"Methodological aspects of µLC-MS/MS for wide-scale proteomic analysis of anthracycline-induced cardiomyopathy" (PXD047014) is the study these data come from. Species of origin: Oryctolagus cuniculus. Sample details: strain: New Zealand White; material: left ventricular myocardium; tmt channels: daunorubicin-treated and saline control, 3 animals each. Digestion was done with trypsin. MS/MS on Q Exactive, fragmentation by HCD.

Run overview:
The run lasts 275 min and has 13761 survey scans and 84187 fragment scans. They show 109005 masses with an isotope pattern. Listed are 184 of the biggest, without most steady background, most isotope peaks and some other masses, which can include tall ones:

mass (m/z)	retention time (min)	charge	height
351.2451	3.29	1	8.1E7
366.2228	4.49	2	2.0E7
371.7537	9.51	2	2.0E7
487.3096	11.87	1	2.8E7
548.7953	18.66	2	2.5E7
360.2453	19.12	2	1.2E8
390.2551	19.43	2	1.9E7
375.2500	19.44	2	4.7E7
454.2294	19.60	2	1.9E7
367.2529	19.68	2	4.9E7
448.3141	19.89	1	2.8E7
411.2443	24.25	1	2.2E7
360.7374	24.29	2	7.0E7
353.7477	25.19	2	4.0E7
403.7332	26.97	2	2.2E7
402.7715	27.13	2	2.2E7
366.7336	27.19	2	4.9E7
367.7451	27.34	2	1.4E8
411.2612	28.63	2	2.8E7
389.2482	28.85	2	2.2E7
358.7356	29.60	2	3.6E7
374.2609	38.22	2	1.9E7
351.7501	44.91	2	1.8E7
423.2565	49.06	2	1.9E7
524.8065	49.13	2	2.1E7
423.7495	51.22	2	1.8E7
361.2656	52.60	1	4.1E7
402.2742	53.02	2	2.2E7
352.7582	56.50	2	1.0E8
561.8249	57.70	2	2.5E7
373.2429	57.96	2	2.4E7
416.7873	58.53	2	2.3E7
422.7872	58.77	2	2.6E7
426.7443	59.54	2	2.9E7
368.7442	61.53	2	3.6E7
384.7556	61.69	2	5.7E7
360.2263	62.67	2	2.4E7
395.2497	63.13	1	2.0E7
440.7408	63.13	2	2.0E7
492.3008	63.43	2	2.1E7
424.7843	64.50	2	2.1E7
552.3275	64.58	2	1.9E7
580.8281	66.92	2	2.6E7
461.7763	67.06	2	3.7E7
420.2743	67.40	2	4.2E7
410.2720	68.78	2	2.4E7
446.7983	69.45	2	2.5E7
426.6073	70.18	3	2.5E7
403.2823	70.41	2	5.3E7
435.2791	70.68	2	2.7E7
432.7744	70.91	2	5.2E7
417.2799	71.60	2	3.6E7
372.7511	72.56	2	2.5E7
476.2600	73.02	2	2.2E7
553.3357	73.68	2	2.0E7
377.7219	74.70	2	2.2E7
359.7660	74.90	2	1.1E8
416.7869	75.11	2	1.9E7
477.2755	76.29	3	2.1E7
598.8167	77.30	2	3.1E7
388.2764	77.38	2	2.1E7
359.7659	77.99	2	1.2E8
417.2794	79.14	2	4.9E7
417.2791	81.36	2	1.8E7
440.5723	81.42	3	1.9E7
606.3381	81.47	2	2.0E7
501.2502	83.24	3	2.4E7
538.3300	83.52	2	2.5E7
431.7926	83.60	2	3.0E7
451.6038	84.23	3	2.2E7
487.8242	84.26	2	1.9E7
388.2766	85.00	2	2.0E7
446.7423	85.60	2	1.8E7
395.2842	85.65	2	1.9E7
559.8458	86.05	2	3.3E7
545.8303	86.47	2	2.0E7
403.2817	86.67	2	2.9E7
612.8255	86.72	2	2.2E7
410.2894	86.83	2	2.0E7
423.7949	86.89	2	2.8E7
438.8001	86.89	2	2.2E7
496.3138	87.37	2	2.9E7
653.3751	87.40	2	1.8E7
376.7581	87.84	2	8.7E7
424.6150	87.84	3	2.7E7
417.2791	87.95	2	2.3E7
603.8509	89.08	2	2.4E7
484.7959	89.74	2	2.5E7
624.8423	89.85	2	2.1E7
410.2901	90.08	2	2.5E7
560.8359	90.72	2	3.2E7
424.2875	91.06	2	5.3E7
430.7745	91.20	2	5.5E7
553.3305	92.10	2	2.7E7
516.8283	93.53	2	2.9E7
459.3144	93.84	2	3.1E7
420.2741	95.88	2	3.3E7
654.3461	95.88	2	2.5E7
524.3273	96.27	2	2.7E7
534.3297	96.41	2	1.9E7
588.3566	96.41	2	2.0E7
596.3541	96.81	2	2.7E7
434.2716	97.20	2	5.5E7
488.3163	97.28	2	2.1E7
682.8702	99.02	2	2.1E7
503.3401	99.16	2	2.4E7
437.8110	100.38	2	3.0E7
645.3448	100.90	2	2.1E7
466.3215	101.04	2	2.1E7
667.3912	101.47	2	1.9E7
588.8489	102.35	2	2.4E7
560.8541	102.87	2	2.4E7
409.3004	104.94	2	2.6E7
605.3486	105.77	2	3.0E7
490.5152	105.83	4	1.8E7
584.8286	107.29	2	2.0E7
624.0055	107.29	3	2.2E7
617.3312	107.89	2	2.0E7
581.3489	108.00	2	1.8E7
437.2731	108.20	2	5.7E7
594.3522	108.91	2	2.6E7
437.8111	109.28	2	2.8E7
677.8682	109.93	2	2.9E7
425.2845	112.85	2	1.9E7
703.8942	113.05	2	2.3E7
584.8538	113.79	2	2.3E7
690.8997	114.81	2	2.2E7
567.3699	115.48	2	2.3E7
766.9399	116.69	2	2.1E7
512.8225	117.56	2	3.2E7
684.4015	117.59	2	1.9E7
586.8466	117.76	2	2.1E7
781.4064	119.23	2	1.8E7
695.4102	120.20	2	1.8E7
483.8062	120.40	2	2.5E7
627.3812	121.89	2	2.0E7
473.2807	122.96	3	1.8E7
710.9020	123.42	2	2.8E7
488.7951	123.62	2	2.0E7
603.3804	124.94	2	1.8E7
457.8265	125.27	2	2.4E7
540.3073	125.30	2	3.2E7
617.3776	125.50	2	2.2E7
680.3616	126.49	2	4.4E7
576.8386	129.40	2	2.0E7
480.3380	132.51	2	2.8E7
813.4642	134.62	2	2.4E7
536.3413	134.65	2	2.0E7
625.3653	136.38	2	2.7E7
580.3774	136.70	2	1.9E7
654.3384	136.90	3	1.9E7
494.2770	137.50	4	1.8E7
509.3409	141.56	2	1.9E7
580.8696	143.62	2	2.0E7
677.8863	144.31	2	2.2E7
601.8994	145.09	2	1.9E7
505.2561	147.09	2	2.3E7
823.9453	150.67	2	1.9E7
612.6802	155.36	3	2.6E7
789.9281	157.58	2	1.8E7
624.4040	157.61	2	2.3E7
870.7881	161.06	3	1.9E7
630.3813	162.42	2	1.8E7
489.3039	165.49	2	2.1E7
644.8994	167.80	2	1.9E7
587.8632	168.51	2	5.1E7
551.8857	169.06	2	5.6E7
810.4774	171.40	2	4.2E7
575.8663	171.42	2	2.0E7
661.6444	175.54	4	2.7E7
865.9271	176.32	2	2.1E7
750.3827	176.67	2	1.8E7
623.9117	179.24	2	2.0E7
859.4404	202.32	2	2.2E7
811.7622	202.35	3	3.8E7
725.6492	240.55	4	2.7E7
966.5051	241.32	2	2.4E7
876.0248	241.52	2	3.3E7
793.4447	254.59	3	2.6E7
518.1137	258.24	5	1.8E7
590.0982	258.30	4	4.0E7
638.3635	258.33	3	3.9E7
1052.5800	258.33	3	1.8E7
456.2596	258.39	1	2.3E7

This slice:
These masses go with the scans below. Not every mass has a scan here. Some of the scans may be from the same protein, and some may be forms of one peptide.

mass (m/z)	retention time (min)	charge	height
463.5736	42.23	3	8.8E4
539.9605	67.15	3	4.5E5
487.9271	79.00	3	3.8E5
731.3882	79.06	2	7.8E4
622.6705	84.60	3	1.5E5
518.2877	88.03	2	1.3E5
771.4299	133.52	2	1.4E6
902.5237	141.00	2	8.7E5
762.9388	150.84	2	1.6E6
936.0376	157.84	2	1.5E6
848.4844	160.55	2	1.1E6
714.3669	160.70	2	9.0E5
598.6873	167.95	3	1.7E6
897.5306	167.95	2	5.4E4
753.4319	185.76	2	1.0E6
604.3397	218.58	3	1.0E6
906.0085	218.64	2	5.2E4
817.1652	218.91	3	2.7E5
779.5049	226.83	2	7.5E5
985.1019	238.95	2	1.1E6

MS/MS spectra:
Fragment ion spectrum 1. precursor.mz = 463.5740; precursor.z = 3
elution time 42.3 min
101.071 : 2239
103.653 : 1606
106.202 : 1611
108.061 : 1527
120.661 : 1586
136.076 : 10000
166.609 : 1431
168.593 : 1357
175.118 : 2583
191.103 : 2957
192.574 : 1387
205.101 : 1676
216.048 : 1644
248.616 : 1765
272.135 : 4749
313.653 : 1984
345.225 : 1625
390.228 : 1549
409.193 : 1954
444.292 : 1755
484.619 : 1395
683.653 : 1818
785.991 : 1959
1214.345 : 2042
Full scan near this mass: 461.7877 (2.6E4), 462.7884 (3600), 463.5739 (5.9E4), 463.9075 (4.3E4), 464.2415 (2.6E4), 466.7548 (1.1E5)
Peak assignments:
175.118  y1 +R
345.225  y3 +AV
444.292  y4 +V
272.135  b2 +RD
409.193  b3 +H
205.101  b3(2+)
248.616  b4(2+) +S
101.071  Imm-Q
136.076  Imm-Y
Peptide: RDHSGTYQVAVR
ID confidence: confident
From: Myosin-binding protein C, cardiac-type (MYBPC3, A0A5F9C885)

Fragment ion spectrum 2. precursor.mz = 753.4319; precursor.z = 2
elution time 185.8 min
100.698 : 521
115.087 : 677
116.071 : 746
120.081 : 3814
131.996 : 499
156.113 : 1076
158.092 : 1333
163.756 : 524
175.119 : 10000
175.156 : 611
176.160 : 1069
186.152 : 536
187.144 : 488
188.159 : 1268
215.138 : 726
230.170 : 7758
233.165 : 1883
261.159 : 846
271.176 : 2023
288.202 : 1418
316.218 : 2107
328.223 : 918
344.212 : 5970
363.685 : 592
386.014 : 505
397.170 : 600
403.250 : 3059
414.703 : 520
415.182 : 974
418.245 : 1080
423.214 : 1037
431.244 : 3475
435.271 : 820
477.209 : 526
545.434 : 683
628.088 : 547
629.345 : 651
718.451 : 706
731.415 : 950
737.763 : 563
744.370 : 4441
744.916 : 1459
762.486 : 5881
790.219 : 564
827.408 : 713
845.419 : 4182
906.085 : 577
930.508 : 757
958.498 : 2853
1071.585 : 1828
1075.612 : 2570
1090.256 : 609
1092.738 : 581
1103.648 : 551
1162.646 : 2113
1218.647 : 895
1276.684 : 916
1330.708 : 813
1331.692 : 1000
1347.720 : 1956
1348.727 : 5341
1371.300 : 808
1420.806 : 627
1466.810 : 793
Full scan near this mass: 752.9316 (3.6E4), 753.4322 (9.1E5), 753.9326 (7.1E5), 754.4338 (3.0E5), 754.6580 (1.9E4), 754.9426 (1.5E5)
Peak assignments:
175.119  y1 +R
288.202  y2 +I
435.271  y3 +F
762.486  y6 +TIL
1075.612  y9 +PTD
1162.646  y10 +S
344.212  b1 +[+229.1629]-N
431.244  b2 +S
629.345  b4 +PT
744.370  b5 +D
845.419  b6 +T
958.498  b7 +I
1071.585  b8 +L
1218.647  b9 +F
158.092  y1-NH3
271.176  y2-NH3
418.245  y3-NH3
827.408  b6-H2O
316.218  a1
403.250  a2
930.508  a7
744.916  prec-NH3(2+)
187.144  TI-CO internal
215.138  TI internal
233.165  LF-CO internal
261.159  LF internal
328.223  TIL internal
415.182  PTDT internal
120.081  Imm-F
230.170  intact tag
Peptide: [+229.1629]-NSPTDTILFIR
ID confidence: confident
From: Myosin-binding protein C, cardiac-type (MYBPC3, A0A5F9C885)

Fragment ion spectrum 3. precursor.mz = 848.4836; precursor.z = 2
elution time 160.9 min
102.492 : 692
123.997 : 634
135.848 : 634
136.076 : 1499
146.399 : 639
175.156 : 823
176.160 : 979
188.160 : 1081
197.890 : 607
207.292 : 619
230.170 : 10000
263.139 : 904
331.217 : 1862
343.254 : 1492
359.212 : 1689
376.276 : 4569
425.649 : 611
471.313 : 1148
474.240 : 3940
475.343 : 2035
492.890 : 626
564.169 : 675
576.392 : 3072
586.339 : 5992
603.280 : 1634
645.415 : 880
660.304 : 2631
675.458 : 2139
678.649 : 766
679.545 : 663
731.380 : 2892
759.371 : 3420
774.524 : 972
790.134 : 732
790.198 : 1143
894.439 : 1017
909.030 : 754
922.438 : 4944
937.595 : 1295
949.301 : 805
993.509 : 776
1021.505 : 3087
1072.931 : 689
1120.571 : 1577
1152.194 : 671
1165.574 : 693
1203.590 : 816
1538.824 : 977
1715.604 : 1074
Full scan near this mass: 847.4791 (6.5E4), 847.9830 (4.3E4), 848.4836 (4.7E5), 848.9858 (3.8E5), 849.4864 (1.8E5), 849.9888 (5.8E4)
Peak assignments:
376.276  y1 +K[+229.1629]
475.343  y2 +V
576.392  y3 +T
675.458  y4 +V
774.524  y5 +V
937.595  y6 +Y
359.212  b1 +[+229.1629]-E
474.240  b2 +D
603.280  b3 +E
660.304  b4 +G
759.371  b5 +V
922.438  b6 +Y
1021.505  b7 +V
1120.571  b8 +V
331.217  a1
731.380  a5
894.439  a6
993.509  a7
263.139  VY internal
136.076  Imm-Y
230.170  intact tag
Peptide: [+229.1629]-EDEGVYVVTVK[+229.1629]
ID confidence: confident
From: Myosin-binding protein C, cardiac-type (MYBPC3, A0A5F9C885)

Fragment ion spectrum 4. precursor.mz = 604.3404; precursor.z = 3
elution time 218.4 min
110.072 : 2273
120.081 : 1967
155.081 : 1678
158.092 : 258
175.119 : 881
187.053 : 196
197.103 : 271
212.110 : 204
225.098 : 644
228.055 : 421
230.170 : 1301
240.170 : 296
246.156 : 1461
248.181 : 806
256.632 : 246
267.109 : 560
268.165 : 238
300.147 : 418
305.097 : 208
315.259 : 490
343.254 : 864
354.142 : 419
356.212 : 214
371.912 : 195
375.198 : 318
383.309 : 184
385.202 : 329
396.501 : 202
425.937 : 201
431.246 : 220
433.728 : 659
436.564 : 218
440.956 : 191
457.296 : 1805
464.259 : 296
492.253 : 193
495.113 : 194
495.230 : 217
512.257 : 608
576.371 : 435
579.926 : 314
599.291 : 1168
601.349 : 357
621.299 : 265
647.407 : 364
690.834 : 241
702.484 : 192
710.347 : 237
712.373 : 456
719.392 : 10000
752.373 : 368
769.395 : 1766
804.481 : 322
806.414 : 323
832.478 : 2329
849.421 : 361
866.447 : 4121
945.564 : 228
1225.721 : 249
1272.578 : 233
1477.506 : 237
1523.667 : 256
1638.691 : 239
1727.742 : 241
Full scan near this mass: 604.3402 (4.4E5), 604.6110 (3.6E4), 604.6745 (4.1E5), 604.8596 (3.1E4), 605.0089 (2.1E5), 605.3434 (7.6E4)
Peak assignments:
175.119  y1 +R
246.156  y2 +A
375.198  y3 +E
512.257  y4 +H
256.632  y4(2+)
599.291  y5 +S
300.147  y5(2+)
712.373  y6 +L
769.395  y7 +G
385.202  y7(2+)
866.447  y8 +P
433.728  y8(2+)
343.254  b1 +[+229.1629]-L
457.296  b2 +N
719.392  b4 +FD
832.478  b5 +L
945.564  b6 +L
158.092  y1-NH3
495.230  y4-NH3
752.373  y7-NH3
849.421  y8-NH3
315.259  a1
576.371  a3
804.481  a5
155.081  PG internal
197.103  SH-CO internal
225.098  SH internal
267.109  HE internal
268.165  LPG internal
354.142  SHE internal
492.253  PGLSH internal
621.299  PGLSHE internal
110.072  Imm-H
120.081  Imm-F
230.170  intact tag
Peptide: [+229.1629]-LNFDLLPGLSHEAR
ID confidence: confident
From: Myosin-binding protein C, cardiac-type (MYBPC3, A0A5F9C885)

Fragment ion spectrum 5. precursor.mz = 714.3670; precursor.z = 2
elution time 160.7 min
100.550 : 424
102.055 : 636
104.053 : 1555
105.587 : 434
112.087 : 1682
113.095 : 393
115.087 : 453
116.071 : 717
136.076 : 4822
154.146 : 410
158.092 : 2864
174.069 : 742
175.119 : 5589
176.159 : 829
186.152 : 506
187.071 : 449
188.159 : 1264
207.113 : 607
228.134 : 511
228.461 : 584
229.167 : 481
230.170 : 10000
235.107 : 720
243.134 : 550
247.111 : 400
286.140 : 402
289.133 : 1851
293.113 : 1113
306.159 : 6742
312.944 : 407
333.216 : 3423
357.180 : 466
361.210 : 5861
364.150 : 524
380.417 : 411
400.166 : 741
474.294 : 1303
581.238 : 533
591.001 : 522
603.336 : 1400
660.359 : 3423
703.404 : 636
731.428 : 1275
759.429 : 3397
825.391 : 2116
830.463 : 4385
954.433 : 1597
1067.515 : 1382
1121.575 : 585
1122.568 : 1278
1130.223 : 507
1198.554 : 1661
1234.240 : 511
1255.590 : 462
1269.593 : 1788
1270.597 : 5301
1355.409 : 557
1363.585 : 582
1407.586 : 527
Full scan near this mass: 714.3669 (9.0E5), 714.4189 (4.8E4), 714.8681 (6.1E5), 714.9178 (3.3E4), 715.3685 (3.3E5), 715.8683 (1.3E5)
Peak assignments:
175.119  y1 +R
306.159  y2 +M
825.391  y7
954.433  y8 +E
1067.515  y9 +I
361.210  b1 +[+229.1629]-M
474.294  b2 +I
603.336  b3 +E
660.359  b4 +G
759.429  b5 +V
830.463  b6 +A
1122.568  b8 +YE
158.092  y1-NH3
289.133  y2-NH3
581.238  y4-NH3
333.216  a1
731.428  a5
187.071  EG internal
207.113  AY-CO internal
228.134  GVA internal
235.107  AY internal
243.134  IE internal
286.140  EGV internal
293.113  YE internal
364.150  AYE internal
102.055  Imm-E
104.053  Imm-M
112.087  Imm-R-NH3
136.076  Imm-Y
230.170  intact tag
Peptide: [+229.1629]-MIEGVAYEMR
ID confidence: confident
From: Myosin-binding protein C, cardiac-type (MYBPC3, A0A5F9C885)

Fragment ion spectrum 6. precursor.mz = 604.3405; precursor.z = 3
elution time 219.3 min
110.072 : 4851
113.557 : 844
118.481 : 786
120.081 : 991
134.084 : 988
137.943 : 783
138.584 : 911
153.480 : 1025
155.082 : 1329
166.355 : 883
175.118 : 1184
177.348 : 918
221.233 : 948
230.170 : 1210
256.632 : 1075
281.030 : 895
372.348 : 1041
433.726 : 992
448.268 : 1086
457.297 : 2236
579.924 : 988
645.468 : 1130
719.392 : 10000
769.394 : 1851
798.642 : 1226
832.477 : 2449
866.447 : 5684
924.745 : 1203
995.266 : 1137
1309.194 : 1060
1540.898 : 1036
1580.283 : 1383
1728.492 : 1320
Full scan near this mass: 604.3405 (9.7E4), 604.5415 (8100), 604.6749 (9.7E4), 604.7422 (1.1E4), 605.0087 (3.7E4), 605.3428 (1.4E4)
The same precursor as scan 4. Shared peaks include scan 4's b2, b4, b5, y1, y4(2+), y7, y8 and y8(2+).
Peak assignments:
175.118  y1 +R
256.632  y4(2+) +HEA
769.394  y7 +GLS
866.447  y8 +P
433.726  y8(2+)
457.297  b2 +[+229.1629]-LN
719.392  b4 +FD
832.477  b5 +L
155.082  PG internal
110.072  Imm-H
120.081  Imm-F
230.170  intact tag
Peptide: [+229.1629]-LNFDLLPGLSHEAR
ID confidence: confident
From: Myosin-binding protein C, cardiac-type (MYBPC3, A0A5F9C885)

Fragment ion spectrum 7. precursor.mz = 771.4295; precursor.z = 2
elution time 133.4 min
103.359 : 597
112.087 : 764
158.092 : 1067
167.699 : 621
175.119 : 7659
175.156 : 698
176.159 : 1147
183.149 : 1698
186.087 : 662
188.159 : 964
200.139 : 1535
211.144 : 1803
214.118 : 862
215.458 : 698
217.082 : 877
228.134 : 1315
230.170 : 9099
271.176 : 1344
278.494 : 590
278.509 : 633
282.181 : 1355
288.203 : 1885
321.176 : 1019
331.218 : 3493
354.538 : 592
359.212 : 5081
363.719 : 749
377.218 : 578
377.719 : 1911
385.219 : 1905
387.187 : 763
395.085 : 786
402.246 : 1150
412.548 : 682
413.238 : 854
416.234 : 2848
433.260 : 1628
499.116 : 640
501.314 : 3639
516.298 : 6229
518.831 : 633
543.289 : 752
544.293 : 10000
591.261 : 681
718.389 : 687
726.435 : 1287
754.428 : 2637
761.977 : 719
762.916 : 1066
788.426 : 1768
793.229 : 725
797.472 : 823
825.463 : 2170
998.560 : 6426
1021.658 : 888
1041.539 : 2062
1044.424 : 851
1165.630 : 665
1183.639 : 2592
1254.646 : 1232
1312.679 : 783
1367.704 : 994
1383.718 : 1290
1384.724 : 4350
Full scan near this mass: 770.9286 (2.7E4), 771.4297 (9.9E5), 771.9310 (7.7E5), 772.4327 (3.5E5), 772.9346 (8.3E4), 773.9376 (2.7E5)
Peak assignments:
175.119  y1 +R
288.203  y2 +I
402.246  y3 +N
501.314  y4 +V
788.426  y7 +ASE
998.560  y9 +PL
1183.639  y11 +GQ
359.212  b1 +[+229.1629]-E
416.234  b2 +G
544.293  b3 +Q
754.428  b5 +PL
825.463  b6 +A
1041.539  b8 +SE
1254.646  b10 +VN
158.092  y1-NH3
271.176  y2-NH3
385.219  y3-NH3
1165.630  y11-H2O
331.218  a1
516.298  a3
726.435  a5
797.472  a6
762.916  prec-NH3(2+)
183.149  PL-CO internal
186.087  GQ internal
200.139  NI-CO internal
211.144  PL internal
214.118  VN internal
217.082  SE internal
228.134  NI internal
282.181  PLA internal
387.187  ASEV internal
112.087  Imm-R-NH3
230.170  intact tag
Peptide: [+229.1629]-EGQPLASEVNIR
ID confidence: confident
From: Myosin-binding protein C, cardiac-type (MYBPC3, A0A5F9C885)

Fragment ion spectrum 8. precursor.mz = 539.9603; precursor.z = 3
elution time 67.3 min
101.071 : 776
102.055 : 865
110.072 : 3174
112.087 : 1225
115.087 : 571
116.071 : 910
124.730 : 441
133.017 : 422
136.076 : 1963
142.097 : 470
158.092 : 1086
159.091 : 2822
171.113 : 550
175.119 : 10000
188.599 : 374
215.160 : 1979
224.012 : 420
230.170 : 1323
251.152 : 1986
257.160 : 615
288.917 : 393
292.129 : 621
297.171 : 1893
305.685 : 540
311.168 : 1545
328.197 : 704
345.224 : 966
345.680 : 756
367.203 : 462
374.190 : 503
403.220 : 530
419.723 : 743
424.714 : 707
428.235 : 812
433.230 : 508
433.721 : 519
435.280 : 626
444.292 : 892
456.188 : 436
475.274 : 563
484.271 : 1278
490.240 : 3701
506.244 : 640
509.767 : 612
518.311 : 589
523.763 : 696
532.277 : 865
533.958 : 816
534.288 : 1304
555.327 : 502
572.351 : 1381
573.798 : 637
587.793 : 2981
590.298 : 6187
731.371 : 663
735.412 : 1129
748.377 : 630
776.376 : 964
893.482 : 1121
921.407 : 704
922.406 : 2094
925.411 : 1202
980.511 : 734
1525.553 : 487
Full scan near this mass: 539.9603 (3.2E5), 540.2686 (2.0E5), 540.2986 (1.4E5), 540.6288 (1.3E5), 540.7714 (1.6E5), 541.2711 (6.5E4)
Against scan 1, this peptide measures about 229.16 Da heavier. The peaks in common include scan 1's y1, y3 and y4.
Peak assignments:
175.119  y1 +R
345.224  y3 +AV
444.292  y4 +V
572.351  y5 +Q
735.412  y6 +Y
893.482  y8 +GT
980.511  y9 +S
251.152  b2(2+) +[+229.1629]-RD
523.763  b7(2+)
587.793  b8(2+) +Q
158.092  y1-NH3
257.160  y2-NH3
328.197  y3-NH3
555.327  y5-NH3
484.271  b2-NH3
311.168  b3-NH3(2+)
433.230  b6-H2O(2+)
433.721  b6-NH3(2+)
533.958  prec-H2O(3+)
534.288  prec-NH3(3+)
171.113  VA internal
292.129  YQ internal
101.071  Imm-Q
110.072  Imm-H
112.087  Imm-R-NH3
136.076  Imm-Y
230.170  intact tag
Peptide: [+229.1629]-RDHSGTYQVAVR
ID confidence: confident
From: Myosin-binding protein C, cardiac-type (MYBPC3, A0A5F9C885)

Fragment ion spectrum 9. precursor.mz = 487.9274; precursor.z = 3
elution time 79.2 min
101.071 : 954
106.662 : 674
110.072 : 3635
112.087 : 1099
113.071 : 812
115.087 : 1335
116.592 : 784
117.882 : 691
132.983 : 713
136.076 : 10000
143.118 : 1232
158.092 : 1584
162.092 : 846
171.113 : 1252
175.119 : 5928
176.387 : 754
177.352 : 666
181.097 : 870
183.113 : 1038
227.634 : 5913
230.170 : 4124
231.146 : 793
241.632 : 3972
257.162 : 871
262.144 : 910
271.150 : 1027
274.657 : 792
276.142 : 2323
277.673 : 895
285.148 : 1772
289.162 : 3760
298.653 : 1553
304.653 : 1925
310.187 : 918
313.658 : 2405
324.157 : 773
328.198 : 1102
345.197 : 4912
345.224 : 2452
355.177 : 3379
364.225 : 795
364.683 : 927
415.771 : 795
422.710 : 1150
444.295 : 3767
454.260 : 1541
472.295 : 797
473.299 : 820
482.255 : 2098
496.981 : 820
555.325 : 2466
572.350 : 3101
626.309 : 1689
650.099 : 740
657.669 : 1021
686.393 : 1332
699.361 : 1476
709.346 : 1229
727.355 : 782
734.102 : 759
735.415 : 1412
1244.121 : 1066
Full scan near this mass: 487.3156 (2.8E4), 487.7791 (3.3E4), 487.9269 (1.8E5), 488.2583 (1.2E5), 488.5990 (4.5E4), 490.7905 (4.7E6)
Against scan 1, this peptide measures about 73.06 Da heavier. The peaks in common include that scan's y1, y3 and y4. Moved by the same mass, divided by the ion's charge: that scan's b2 to 345.197 (b1 here), b3 to 482.255 (b2 here), b3(2+) to 241.632 (b2(2+) here), b4(2+) to 285.148 (b3(2+) here).
Peak assignments:
175.119  y1 +R
345.224  y3 +AV
444.295  y4 +V
572.350  y5 +Q
735.415  y6 +Y
345.197  b1 +[+229.1629]-D
482.255  b2 +H
241.632  b2(2+)
285.148  b3(2+) +S
626.309  b4 +G
313.658  b4(2+)
727.355  b5 +T
158.092  y1-NH3
257.162  y2-NH3
328.198  y3-NH3
555.325  y5-NH3
276.142  b3-H2O(2+)
304.653  b4-H2O(2+)
709.346  b5-H2O
355.177  b5-H2O(2+)
454.260  a2
699.361  a5
143.118  VA-CO internal
171.113  VA internal
101.071  Imm-Q
110.072  Imm-H
112.087  Imm-R-NH3
136.076  Imm-Y
230.170  intact tag
Peptide: [+229.1629]-DHSGTYQVAVR
ID confidence: confident
From: Myosin-binding protein C, cardiac-type (MYBPC3, A0A5F9C885)

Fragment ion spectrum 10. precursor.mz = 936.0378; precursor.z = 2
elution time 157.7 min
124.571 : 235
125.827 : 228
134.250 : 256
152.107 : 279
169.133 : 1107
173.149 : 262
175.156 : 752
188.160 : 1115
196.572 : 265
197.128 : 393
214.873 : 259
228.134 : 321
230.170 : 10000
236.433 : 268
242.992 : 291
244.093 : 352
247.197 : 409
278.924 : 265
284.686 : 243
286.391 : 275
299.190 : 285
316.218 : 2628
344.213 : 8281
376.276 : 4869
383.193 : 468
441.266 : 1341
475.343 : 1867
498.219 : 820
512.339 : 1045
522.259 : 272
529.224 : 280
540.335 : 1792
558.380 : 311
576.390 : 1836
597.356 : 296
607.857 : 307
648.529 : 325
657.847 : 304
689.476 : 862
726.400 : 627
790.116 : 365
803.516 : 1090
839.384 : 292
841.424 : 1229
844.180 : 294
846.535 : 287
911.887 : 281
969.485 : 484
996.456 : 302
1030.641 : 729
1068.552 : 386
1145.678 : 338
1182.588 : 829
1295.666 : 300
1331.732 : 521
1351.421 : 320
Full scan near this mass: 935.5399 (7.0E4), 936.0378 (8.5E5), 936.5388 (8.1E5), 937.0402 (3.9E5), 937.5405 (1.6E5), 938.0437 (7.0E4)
Peak assignments:
376.276  y1 +K[+229.1629]
475.343  y2 +V
576.390  y3 +T
689.476  y4 +L
803.516  y5 +N
1030.641  y7 +QV
1145.678  y8 +D
1331.732  y10 +GE
344.213  b1 +[+229.1629]-N
441.266  b2 +P
540.335  b3 +V
597.356  b4 +G
726.400  b5 +E
841.424  b6 +D
969.485  b7 +Q
1068.552  b8 +V
1182.588  b9 +N
1295.666  b10 +L
558.380  y3-H2O
316.218  a1
512.339  a3
169.133  PV-CO internal
197.128  PV internal
228.134  QV internal
244.093  DQ internal
383.193  PVGE internal
498.219  PVGED internal
230.170  intact tag
Peptide: [+229.1629]-NPVGEDQVNLTVK[+229.1629]
ID confidence: confident
From: Myosin-binding protein C, cardiac-type (MYBPC3, A0A5F9C885)

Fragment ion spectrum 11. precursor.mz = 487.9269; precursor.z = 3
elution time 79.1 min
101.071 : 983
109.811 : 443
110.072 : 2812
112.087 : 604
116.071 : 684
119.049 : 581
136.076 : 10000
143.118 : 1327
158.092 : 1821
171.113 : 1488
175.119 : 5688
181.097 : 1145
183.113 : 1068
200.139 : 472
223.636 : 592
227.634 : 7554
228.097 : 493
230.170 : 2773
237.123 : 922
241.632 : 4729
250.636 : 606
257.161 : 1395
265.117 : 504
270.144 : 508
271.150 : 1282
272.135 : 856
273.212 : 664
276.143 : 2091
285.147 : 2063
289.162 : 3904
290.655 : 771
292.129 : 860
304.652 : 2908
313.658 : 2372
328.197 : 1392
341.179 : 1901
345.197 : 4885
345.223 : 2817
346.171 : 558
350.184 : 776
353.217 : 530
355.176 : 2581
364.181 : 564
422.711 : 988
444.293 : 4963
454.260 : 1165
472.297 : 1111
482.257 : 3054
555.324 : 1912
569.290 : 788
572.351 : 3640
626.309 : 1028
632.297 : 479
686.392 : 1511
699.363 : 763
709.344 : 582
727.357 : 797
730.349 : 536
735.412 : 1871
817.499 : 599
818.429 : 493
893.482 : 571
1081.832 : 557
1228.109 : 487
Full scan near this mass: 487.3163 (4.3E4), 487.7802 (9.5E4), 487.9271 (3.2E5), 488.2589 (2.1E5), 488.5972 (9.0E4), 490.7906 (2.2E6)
Same precursor as scan 9 and at about the same time. The peaks in common include that scan's b4, b4(2+), b5, y1, y3, y4, y5 and y6.
Peak assignments:
175.119  y1 +R
345.223  y3 +AV
444.293  y4 +V
572.351  y5 +Q
735.412  y6 +Y
893.482  y8 +GT
345.197  b1 +[+229.1629]-D
482.257  b2 +H
241.632  b2(2+)
569.290  b3 +S
285.147  b3(2+)
626.309  b4 +G
313.658  b4(2+)
727.357  b5 +T
364.181  b5(2+)
158.092  y1-NH3
257.161  y2-NH3
328.197  y3-NH3
555.324  y5-NH3
276.143  b3-H2O(2+)
304.652  b4-H2O(2+)
709.344  b5-H2O
355.176  b5-H2O(2+)
454.260  a2
699.363  a5
143.118  VA-CO internal
171.113  VA internal
237.123  TY-CO internal
265.117  TY internal
292.129  YQ internal
101.071  Imm-Q
110.072  Imm-H
112.087  Imm-R-NH3
136.076  Imm-Y
230.170  intact tag
Peptide: [+229.1629]-DHSGTYQVAVR
ID confidence: confident
From: Myosin-binding protein C, cardiac-type (MYBPC3, A0A5F9C885)

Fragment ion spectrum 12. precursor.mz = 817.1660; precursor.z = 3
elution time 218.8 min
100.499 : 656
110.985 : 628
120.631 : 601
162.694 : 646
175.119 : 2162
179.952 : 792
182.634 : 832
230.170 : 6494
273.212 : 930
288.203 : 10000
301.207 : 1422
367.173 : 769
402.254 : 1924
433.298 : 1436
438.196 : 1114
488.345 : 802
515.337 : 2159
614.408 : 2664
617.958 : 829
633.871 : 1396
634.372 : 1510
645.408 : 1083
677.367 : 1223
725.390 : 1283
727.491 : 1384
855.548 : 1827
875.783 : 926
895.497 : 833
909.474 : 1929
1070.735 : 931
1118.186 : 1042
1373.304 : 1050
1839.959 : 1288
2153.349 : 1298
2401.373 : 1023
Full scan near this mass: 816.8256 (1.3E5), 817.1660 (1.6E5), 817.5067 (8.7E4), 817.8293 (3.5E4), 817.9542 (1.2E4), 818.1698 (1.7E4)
Peak assignments:
175.119  y1 +R
288.203  y2 +I
725.390  y6
909.474  y8 +PS
633.871  y9(2+) +K[+229.1629]
301.207  b1 +[+229.1629]-A
402.254  b2 +T
515.337  b3 +L
614.408  b4 +V
727.491  b5 +L
855.548  b6 +Q
273.212  a1
438.196  PPQD internal
230.170  intact tag
634.372  y9(2+) iso1
Peptide: [+229.1629]-ATLVLQIVDK[+229.1629]PSPPQDIR picked at isotope +1
ID confidence: probable
From: Myosin-binding protein C, cardiac-type (MYBPC3, A0A5F9C885)

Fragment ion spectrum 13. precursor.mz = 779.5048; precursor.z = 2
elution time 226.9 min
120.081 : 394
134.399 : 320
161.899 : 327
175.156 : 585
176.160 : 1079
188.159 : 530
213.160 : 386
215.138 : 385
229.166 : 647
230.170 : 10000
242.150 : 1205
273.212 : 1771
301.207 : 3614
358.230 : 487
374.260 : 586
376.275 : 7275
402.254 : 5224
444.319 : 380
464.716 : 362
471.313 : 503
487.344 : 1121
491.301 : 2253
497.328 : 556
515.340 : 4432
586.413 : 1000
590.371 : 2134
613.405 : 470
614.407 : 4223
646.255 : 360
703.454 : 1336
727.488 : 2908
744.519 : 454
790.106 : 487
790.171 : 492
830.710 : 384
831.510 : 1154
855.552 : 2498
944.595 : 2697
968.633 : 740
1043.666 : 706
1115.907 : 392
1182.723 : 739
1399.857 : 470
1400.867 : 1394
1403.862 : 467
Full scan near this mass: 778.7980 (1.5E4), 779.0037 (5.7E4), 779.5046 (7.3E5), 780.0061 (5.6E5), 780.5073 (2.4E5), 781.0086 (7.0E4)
Peak assignments:
376.275  y1 +K[+229.1629]
491.301  y2 +D
590.371  y3 +V
703.454  y4 +I
831.510  y5 +Q
944.595  y6 +L
1043.666  y7 +V
301.207  b1 +[+229.1629]-A
402.254  b2 +T
515.340  b3 +L
614.407  b4 +V
727.488  b5 +L
855.552  b6 +Q
968.633  b7 +I
1182.723  b9 +VD
497.328  b3-H2O
273.212  a1
374.260  a2
487.344  a3
586.413  a4
213.160  LV internal
215.138  TL internal
242.150  LQ internal
230.170  intact tag
Peptide: [+229.1629]-ATLVLQIVDK[+229.1629]
ID confidence: confident
From: Myosin-binding protein C, cardiac-type (MYBPC3, A0A5F9C885)

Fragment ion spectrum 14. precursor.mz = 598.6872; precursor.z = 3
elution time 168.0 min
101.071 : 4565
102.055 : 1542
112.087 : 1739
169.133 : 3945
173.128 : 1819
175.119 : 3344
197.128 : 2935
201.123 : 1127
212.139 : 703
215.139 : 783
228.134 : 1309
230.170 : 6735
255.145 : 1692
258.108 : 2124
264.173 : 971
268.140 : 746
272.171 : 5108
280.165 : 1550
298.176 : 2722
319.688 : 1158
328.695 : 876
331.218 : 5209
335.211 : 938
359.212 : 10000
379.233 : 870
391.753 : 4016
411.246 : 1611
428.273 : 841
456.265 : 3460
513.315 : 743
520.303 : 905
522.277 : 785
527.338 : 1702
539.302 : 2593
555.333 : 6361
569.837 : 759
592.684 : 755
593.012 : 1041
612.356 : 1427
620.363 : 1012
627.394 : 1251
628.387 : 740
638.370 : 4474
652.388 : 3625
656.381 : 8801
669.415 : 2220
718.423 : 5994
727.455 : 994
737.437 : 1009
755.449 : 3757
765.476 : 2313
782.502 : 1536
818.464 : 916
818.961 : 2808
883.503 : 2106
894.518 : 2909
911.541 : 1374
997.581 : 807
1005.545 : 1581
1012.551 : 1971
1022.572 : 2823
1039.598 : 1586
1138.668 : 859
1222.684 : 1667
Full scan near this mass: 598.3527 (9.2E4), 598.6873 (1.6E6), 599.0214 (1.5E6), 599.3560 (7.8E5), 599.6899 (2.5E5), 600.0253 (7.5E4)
Peak assignments:
175.119  y1 +R
272.171  y2 +P
428.273  y3 +R
669.415  y5 +LQ
335.211  y5(2+)
782.502  y6 +I
391.753  y6(2+)
911.541  y7 +E
1039.598  y8 +Q
520.303  y8(2+)
1138.668  y9 +V
569.837  y9(2+)
620.363  y10(2+) +T
718.423  y12(2+) +PV
359.212  b1 +[+229.1629]-E
456.265  b2 +P
555.333  b3 +V
656.381  b4 +T
755.449  b5 +V
883.503  b6 +Q
1012.551  b7 +E
255.145  y2-NH3
411.246  y3-NH3
539.302  y4-NH3
652.388  y5-NH3
765.476  y6-NH3
894.518  y7-NH3
1022.572  y8-NH3
1222.684  y10-NH3
638.370  b4-H2O
737.437  b5-H2O
331.218  a1
527.338  a3
628.387  a4
727.455  a5
592.684  prec-H2O(3+)
593.012  prec-NH3(3+)
169.133  PV-CO internal
173.128  VT-CO internal
197.128  PV internal
201.123  VT internal
228.134  VQ internal
258.108  QE internal
280.165  PVT-H2O internal
298.176  PVT internal
101.071  Imm-Q
102.055  Imm-E
112.087  Imm-R-NH3
230.170  intact tag
Peptide: [+229.1629]-EPVTVQEILQRPR
ID confidence: confident
From: Myosin-binding protein C, cardiac-type (MYBPC3, A0A5F9C885)

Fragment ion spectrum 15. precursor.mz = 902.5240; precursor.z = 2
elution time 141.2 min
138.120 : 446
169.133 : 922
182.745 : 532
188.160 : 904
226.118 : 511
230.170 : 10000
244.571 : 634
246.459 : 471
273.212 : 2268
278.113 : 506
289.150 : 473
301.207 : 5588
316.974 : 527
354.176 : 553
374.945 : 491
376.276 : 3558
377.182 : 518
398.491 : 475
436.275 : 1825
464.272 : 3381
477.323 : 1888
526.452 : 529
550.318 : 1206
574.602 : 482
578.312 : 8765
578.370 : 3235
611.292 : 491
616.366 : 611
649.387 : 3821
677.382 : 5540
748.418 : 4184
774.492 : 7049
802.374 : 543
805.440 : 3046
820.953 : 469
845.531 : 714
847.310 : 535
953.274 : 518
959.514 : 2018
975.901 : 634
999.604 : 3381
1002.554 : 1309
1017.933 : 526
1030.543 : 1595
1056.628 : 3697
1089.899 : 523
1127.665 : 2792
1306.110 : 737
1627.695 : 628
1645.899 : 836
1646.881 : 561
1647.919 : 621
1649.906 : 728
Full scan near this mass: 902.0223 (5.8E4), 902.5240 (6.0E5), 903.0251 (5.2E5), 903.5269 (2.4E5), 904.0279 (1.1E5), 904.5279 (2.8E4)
Peak assignments:
376.276  y1 +K[+229.1629]
477.323  y2 +T
578.370  y3 +T
774.492  y5 +PV
845.531  y6 +A
999.604  y8 +PG
1056.628  y9 +G
1127.665  y10 +A
301.207  b1 +[+229.1629]-A
464.272  b2 +Y
578.312  b3 +N
677.382  b4 +V
748.418  b5 +A
805.440  b6 +G
959.514  b8 +PG
1030.543  b9 +A
273.212  a1
436.275  a2
550.318  a3
649.387  a4
1002.554  a9
226.118  AGP internal
278.113  YN internal
377.182  YNV internal
230.170  intact tag
Peptide: [+229.1629]-AYNVAGPGAPVTTK[+229.1629]
ID confidence: confident
From: Myosin-binding protein C, cardiac-type (MYBPC3, A0A5F9C885)

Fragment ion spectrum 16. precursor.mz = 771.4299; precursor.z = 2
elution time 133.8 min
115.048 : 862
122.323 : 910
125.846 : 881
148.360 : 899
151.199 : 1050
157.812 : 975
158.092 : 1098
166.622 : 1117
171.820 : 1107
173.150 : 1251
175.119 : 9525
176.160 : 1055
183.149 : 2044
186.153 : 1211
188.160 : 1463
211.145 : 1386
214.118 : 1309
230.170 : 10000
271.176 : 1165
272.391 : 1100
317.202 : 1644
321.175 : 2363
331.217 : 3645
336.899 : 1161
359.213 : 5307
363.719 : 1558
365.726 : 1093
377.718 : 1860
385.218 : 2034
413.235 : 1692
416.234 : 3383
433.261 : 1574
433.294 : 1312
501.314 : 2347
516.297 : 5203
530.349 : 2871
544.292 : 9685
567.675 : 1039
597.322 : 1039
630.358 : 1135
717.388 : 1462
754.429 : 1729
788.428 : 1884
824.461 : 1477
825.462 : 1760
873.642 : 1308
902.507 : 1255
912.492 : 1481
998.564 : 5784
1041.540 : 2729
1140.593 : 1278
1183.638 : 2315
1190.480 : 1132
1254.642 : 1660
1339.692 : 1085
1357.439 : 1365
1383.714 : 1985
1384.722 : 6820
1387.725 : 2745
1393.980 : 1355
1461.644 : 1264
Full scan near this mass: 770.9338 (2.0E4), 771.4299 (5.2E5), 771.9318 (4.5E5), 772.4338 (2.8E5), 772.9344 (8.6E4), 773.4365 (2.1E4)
The same precursor as scan 7 and at about the same time. Shared peaks include that scan's b6, b8, b10, y1, y4, y7, y9 and y11.
Peak assignments:
175.119  y1 +R
501.314  y4 +VNI
630.358  y5 +E
717.388  y6 +S
788.428  y7 +A
998.564  y9 +PL
1183.638  y11 +GQ
359.213  b1 +[+229.1629]-E
416.234  b2 +G
544.292  b3 +Q
754.429  b5 +PL
825.462  b6 +A
912.492  b7 +S
1041.540  b8 +E
1254.642  b10 +VN
158.092  y1-NH3
271.176  y2-NH3
385.218  y3-NH3
331.217  a1
516.297  a3
183.149  PL-CO internal
211.145  PL internal
214.118  VN internal
597.322  PLASEV internal
230.170  intact tag
Peptide: [+229.1629]-EGQPLASEVNIR
ID confidence: confident
From: Myosin-binding protein C, cardiac-type (MYBPC3, A0A5F9C885)

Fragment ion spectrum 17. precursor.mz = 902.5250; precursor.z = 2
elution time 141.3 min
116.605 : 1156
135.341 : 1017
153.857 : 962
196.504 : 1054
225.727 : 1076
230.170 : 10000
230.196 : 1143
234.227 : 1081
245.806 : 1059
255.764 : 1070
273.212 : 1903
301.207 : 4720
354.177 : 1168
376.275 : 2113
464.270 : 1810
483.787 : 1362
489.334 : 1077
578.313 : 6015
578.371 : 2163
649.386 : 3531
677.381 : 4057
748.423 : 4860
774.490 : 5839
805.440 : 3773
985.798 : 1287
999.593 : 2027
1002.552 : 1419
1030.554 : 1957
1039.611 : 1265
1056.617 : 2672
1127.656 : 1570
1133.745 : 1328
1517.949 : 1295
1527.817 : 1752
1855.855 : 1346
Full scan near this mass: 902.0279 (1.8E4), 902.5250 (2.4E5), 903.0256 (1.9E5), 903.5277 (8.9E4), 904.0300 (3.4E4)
Same precursor as scan 15 and at about the same time. Recurring here: scan 15's b5, b6, b9, y1, y3, y5, y9 and y10.
Peak assignments:
376.275  y1 +K[+229.1629]
578.371  y3 +TT
774.490  y5 +PV
1056.617  y9
1127.656  y10 +A
301.207  b1 +[+229.1629]-A
464.270  b2 +Y
578.313  b3 +N
677.381  b4 +V
748.423  b5 +A
805.440  b6 +G
1030.554  b9 +PGA
273.212  a1
649.386  a4
1002.552  a9
230.170  intact tag
Peptide: [+229.1629]-AYNVAGPGAPVTTK[+229.1629]
ID confidence: confident
From: Myosin-binding protein C, cardiac-type (MYBPC3, A0A5F9C885)

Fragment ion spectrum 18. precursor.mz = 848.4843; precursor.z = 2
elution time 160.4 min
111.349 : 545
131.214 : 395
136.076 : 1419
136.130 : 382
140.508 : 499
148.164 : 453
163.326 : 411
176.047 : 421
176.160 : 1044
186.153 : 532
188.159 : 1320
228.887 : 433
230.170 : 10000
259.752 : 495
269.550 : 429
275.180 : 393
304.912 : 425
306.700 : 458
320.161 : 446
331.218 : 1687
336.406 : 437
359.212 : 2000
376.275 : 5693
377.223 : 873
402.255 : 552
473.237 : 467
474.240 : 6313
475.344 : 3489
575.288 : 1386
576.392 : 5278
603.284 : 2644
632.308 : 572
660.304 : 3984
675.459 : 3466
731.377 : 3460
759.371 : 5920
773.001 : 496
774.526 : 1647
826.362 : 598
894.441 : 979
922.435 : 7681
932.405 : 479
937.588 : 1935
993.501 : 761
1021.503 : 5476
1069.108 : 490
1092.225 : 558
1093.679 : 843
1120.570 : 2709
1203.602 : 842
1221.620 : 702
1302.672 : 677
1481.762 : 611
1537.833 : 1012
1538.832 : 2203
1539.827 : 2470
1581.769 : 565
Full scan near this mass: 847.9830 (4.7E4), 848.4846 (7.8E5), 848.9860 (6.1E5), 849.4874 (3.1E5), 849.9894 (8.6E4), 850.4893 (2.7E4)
Same precursor as scan 3 and at about the same time. Recurring here: scan 3's b7, b8, y1, y2, y3, y4, y5 and y6.
Peak assignments:
376.275  y1 +K[+229.1629]
475.344  y2 +V
576.392  y3 +T
675.459  y4 +V
774.526  y5 +V
937.588  y6 +Y
1093.679  y8 +GV
359.212  b1 +[+229.1629]-E
474.240  b2 +D
603.284  b3 +E
660.304  b4 +G
759.371  b5 +V
922.435  b6 +Y
1021.503  b7 +V
1120.570  b8 +V
1221.620  b9 +T
1203.602  b9-H2O
1302.672  b10-H2O
331.218  a1
575.288  a3
632.308  a4
731.377  a5
894.441  a6
993.501  a7
320.161  GVY internal
136.076  Imm-Y
230.170  intact tag
Peptide: [+229.1629]-EDEGVYVVTVK[+229.1629]
ID confidence: confident
From: Myosin-binding protein C, cardiac-type (MYBPC3, A0A5F9C885)

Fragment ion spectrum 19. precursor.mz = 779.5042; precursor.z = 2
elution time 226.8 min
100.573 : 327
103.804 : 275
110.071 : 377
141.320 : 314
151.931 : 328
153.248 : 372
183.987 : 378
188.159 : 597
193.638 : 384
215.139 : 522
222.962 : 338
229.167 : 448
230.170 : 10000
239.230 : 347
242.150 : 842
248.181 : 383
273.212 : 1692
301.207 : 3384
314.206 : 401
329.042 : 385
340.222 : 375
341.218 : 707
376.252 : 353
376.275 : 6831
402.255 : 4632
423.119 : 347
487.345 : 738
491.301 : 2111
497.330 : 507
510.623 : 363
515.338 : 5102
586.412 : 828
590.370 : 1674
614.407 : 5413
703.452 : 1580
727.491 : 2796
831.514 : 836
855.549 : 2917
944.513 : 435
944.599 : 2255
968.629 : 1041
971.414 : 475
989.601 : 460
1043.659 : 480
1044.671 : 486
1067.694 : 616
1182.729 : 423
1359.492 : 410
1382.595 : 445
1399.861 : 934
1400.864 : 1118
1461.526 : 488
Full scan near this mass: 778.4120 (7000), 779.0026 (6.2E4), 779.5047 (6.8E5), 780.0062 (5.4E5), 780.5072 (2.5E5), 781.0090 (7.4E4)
The same precursor as scan 13 and at about the same time. Shared peaks include scan 13's b9, y1, y2, y3, y4, y5, y6 and y7.
Peak assignments:
376.275  y1 +K[+229.1629]
491.301  y2 +D
590.370  y3 +V
703.452  y4 +I
831.514  y5 +Q
944.599  y6 +L
1043.659  y7 +V
301.207  b1 +[+229.1629]-A
402.255  b2 +T
515.338  b3 +L
614.407  b4 +V
727.491  b5 +L
855.549  b6 +Q
968.629  b7 +I
1067.694  b8 +V
1182.729  b9 +D
497.330  b3-H2O
273.212  a1
487.345  a3
586.412  a4
215.139  TL internal
242.150  LQ internal
314.206  TLV internal
341.218  VLQ internal
230.170  intact tag
1044.671  y7 iso1
Peptide: [+229.1629]-ATLVLQIVDK[+229.1629]
ID confidence: confident
From: Myosin-binding protein C, cardiac-type (MYBPC3, A0A5F9C885)

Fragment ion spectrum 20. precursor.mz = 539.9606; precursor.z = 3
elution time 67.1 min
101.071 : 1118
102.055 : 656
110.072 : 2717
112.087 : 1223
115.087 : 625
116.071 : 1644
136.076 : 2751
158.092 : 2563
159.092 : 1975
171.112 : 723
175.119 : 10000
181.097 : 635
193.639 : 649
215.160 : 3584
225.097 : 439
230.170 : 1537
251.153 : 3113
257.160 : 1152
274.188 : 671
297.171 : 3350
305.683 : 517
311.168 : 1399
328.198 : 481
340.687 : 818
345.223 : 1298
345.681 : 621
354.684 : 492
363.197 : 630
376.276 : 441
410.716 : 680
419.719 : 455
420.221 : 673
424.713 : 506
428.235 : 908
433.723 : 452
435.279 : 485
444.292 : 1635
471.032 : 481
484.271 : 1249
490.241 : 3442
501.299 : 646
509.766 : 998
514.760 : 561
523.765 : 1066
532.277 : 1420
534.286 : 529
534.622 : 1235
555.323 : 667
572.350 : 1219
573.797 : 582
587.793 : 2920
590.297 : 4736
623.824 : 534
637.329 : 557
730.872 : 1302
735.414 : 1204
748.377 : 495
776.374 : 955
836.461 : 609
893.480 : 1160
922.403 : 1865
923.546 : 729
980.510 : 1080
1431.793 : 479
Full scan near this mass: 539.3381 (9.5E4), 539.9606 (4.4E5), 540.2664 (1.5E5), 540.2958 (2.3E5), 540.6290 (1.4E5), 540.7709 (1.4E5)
The same precursor as scan 8 and at about the same time. Shared peaks include that scan's b8(2+), y1, y3, y4, y5, y6, y8 and y9.
Peak assignments:
175.119  y1 +R
274.188  y2 +V
345.223  y3 +A
444.292  y4 +V
572.350  y5 +Q
735.414  y6 +Y
836.461  y7 +T
893.480  y8 +G
980.510  y9 +S
193.639  b1(2+) +[+229.1629]-R
501.299  b2 +D
251.153  b2(2+)
363.197  b4(2+) +HS
523.765  b7(2+) +GTY
587.793  b8(2+) +Q
637.329  b9(2+) +V
158.092  y1-NH3
257.160  y2-NH3
328.198  y3-NH3
555.323  y5-NH3
484.271  b2-NH3
311.168  b3-NH3(2+)
354.684  b4-NH3(2+)
433.723  b6-NH3(2+)
514.760  b7-H2O(2+)
534.286  prec-NH3(3+)
171.112  VA internal
225.097  HS internal
101.071  Imm-Q
110.072  Imm-H
112.087  Imm-R-NH3
136.076  Imm-Y
230.170  intact tag
Peptide: [+229.1629]-RDHSGTYQVAVR
ID confidence: confident
From: Myosin-binding protein C, cardiac-type (MYBPC3, A0A5F9C885)

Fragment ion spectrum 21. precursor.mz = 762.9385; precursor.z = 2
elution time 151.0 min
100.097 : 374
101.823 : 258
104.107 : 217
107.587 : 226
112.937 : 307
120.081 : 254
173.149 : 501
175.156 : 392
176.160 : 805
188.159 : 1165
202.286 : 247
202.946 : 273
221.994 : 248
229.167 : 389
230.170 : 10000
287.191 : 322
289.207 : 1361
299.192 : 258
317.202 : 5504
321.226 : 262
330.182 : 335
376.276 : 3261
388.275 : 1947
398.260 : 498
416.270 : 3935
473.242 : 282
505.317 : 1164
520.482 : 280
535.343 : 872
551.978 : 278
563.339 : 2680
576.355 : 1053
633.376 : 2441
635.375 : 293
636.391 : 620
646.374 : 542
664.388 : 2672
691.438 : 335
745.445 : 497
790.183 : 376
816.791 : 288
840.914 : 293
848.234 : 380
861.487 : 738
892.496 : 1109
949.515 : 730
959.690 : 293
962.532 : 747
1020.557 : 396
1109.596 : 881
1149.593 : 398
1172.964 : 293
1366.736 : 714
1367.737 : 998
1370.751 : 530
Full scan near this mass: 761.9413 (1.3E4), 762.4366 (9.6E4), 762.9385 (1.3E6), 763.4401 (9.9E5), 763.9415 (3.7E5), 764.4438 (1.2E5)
Peak assignments:
376.276  y1 +K[+229.1629]
505.317  y2 +E
576.355  y3 +A
633.376  y4 +G
861.487  y6 +VE
962.532  y7 +T
1109.596  y8 +F
317.202  b1 +[+229.1629]-S
416.270  b2 +V
563.339  b3 +F
664.388  b4 +T
892.496  b6 +VE
949.515  b7 +G
1020.557  b8 +A
1149.593  b9 +E
398.260  b2-H2O
646.374  b4-H2O
745.445  b5-H2O
289.207  a1
388.275  a2
535.343  a3
636.391  a4
120.081  Imm-F
230.170  intact tag
Peptide: [+229.1629]-SVFTVEGAEK[+229.1629]
ID confidence: confident
From: Myosin-binding protein C, cardiac-type (MYBPC3, A0A5F9C885)

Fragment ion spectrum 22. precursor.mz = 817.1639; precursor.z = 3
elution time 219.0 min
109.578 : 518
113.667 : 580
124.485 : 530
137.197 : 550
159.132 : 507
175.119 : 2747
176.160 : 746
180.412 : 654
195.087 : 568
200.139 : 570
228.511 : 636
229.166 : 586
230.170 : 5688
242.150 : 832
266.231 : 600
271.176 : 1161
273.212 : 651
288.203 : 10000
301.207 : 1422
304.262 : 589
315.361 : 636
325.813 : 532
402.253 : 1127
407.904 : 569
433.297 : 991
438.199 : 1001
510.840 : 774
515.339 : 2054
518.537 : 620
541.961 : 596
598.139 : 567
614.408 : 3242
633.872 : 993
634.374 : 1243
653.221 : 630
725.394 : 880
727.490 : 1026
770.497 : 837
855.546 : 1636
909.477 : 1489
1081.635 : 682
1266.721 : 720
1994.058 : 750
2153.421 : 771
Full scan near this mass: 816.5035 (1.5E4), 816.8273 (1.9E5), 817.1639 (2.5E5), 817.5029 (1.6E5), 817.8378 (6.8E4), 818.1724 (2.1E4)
Peak assignments:
175.119  y1 +R
288.203  y2 +I
725.394  y6
909.477  y8 +PS
633.872  y9(2+) +K[+229.1629]
301.207  b1 +[+229.1629]-A
402.253  b2 +T
515.339  b3 +L
614.408  b4 +V
727.490  b5 +L
855.546  b6 +Q
770.497  b10(2+)
271.176  y2-NH3
273.212  a1
242.150  LQ internal
438.199  PPQD internal
230.170  intact tag
634.374  y9(2+) iso1
Peptide: [+229.1629]-ATLVLQIVDK[+229.1629]PSPPQDIR picked at isotope +1
ID confidence: confident
From: Myosin-binding protein C, cardiac-type (MYBPC3, A0A5F9C885)

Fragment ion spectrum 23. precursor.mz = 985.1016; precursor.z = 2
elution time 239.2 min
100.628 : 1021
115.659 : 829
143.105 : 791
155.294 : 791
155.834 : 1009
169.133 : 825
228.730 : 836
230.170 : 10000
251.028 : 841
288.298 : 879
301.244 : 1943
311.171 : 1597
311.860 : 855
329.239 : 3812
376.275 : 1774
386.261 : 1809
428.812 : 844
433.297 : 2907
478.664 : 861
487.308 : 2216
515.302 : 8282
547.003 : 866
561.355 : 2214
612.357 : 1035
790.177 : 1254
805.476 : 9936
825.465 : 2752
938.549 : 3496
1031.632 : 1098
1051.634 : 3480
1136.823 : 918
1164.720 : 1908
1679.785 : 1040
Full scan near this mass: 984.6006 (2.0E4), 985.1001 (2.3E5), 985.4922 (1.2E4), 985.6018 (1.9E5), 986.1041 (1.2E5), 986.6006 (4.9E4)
Peak assignments:
376.275  y1 +K[+229.1629]
433.297  y2 +G
561.355  y3 +Q
805.476  y5 +PF
329.239  b1 +[+229.1629]-V
386.261  b2 +G
515.302  b3 +E
612.357  b4 +P
825.465  b6 +VN
938.549  b7 +L
1051.634  b8 +L
1164.720  b9 +I
301.244  a1
487.308  a3
311.171  PVN internal
230.170  intact tag
Peptide: [+229.1629]-VGEPVNLLIPFQGK[+229.1629]
ID confidence: confident
From: Myosin-binding protein C, cardiac-type (MYBPC3, A0A5F9C885)

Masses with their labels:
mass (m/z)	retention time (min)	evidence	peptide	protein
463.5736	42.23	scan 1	RDHSGTYQVAVR	MYBPC3
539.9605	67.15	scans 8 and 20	[+229.1629]-RDHSGTYQVAVR	MYBPC3
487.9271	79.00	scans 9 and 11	[+229.1629]-DHSGTYQVAVR	MYBPC3
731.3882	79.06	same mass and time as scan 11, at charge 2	[+229.1629]-DHSGTYQVAVR	MYBPC3
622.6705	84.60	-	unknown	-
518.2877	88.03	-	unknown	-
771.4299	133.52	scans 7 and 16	[+229.1629]-EGQPLASEVNIR	MYBPC3
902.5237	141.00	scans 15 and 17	[+229.1629]-AYNVAGPGAPVTTK[+229.1629]	MYBPC3
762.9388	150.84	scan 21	[+229.1629]-SVFTVEGAEK[+229.1629]	MYBPC3
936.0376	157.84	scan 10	[+229.1629]-NPVGEDQVNLTVK[+229.1629]	MYBPC3
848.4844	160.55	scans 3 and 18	[+229.1629]-EDEGVYVVTVK[+229.1629]	MYBPC3
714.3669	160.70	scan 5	[+229.1629]-MIEGVAYEMR	MYBPC3
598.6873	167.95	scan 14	[+229.1629]-EPVTVQEILQRPR	MYBPC3
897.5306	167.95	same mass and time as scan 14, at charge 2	[+229.1629]-EPVTVQEILQRPR	MYBPC3
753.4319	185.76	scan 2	[+229.1629]-NSPTDTILFIR	MYBPC3
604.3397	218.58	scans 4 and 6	[+229.1629]-LNFDLLPGLSHEAR	MYBPC3
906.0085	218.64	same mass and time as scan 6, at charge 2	[+229.1629]-LNFDLLPGLSHEAR	MYBPC3
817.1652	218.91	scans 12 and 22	[+229.1629]-ATLVLQIVDK[+229.1629]PSPPQDIR picked at isotope +1	MYBPC3
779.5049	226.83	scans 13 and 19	[+229.1629]-ATLVLQIVDK[+229.1629]	MYBPC3
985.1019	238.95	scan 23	[+229.1629]-VGEPVNLLIPFQGK[+229.1629]	MYBPC3

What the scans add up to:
- Scans 1, 2, 3, 4, 5, 6, 7, 8, 9, 10, 11, 12, 13, 14, 15, 16, 17, 18, 19, 20, 21, 22 and 23: 14 peptides of Myosin-binding protein C, cardiac-type (MYBPC3, A0A5F9C885). These scans cover residues 711-744, 798-811, 813-822, 923-949, 964-977, 987-1009, 1013-1024 and 1032-1049 of its 1250 residues.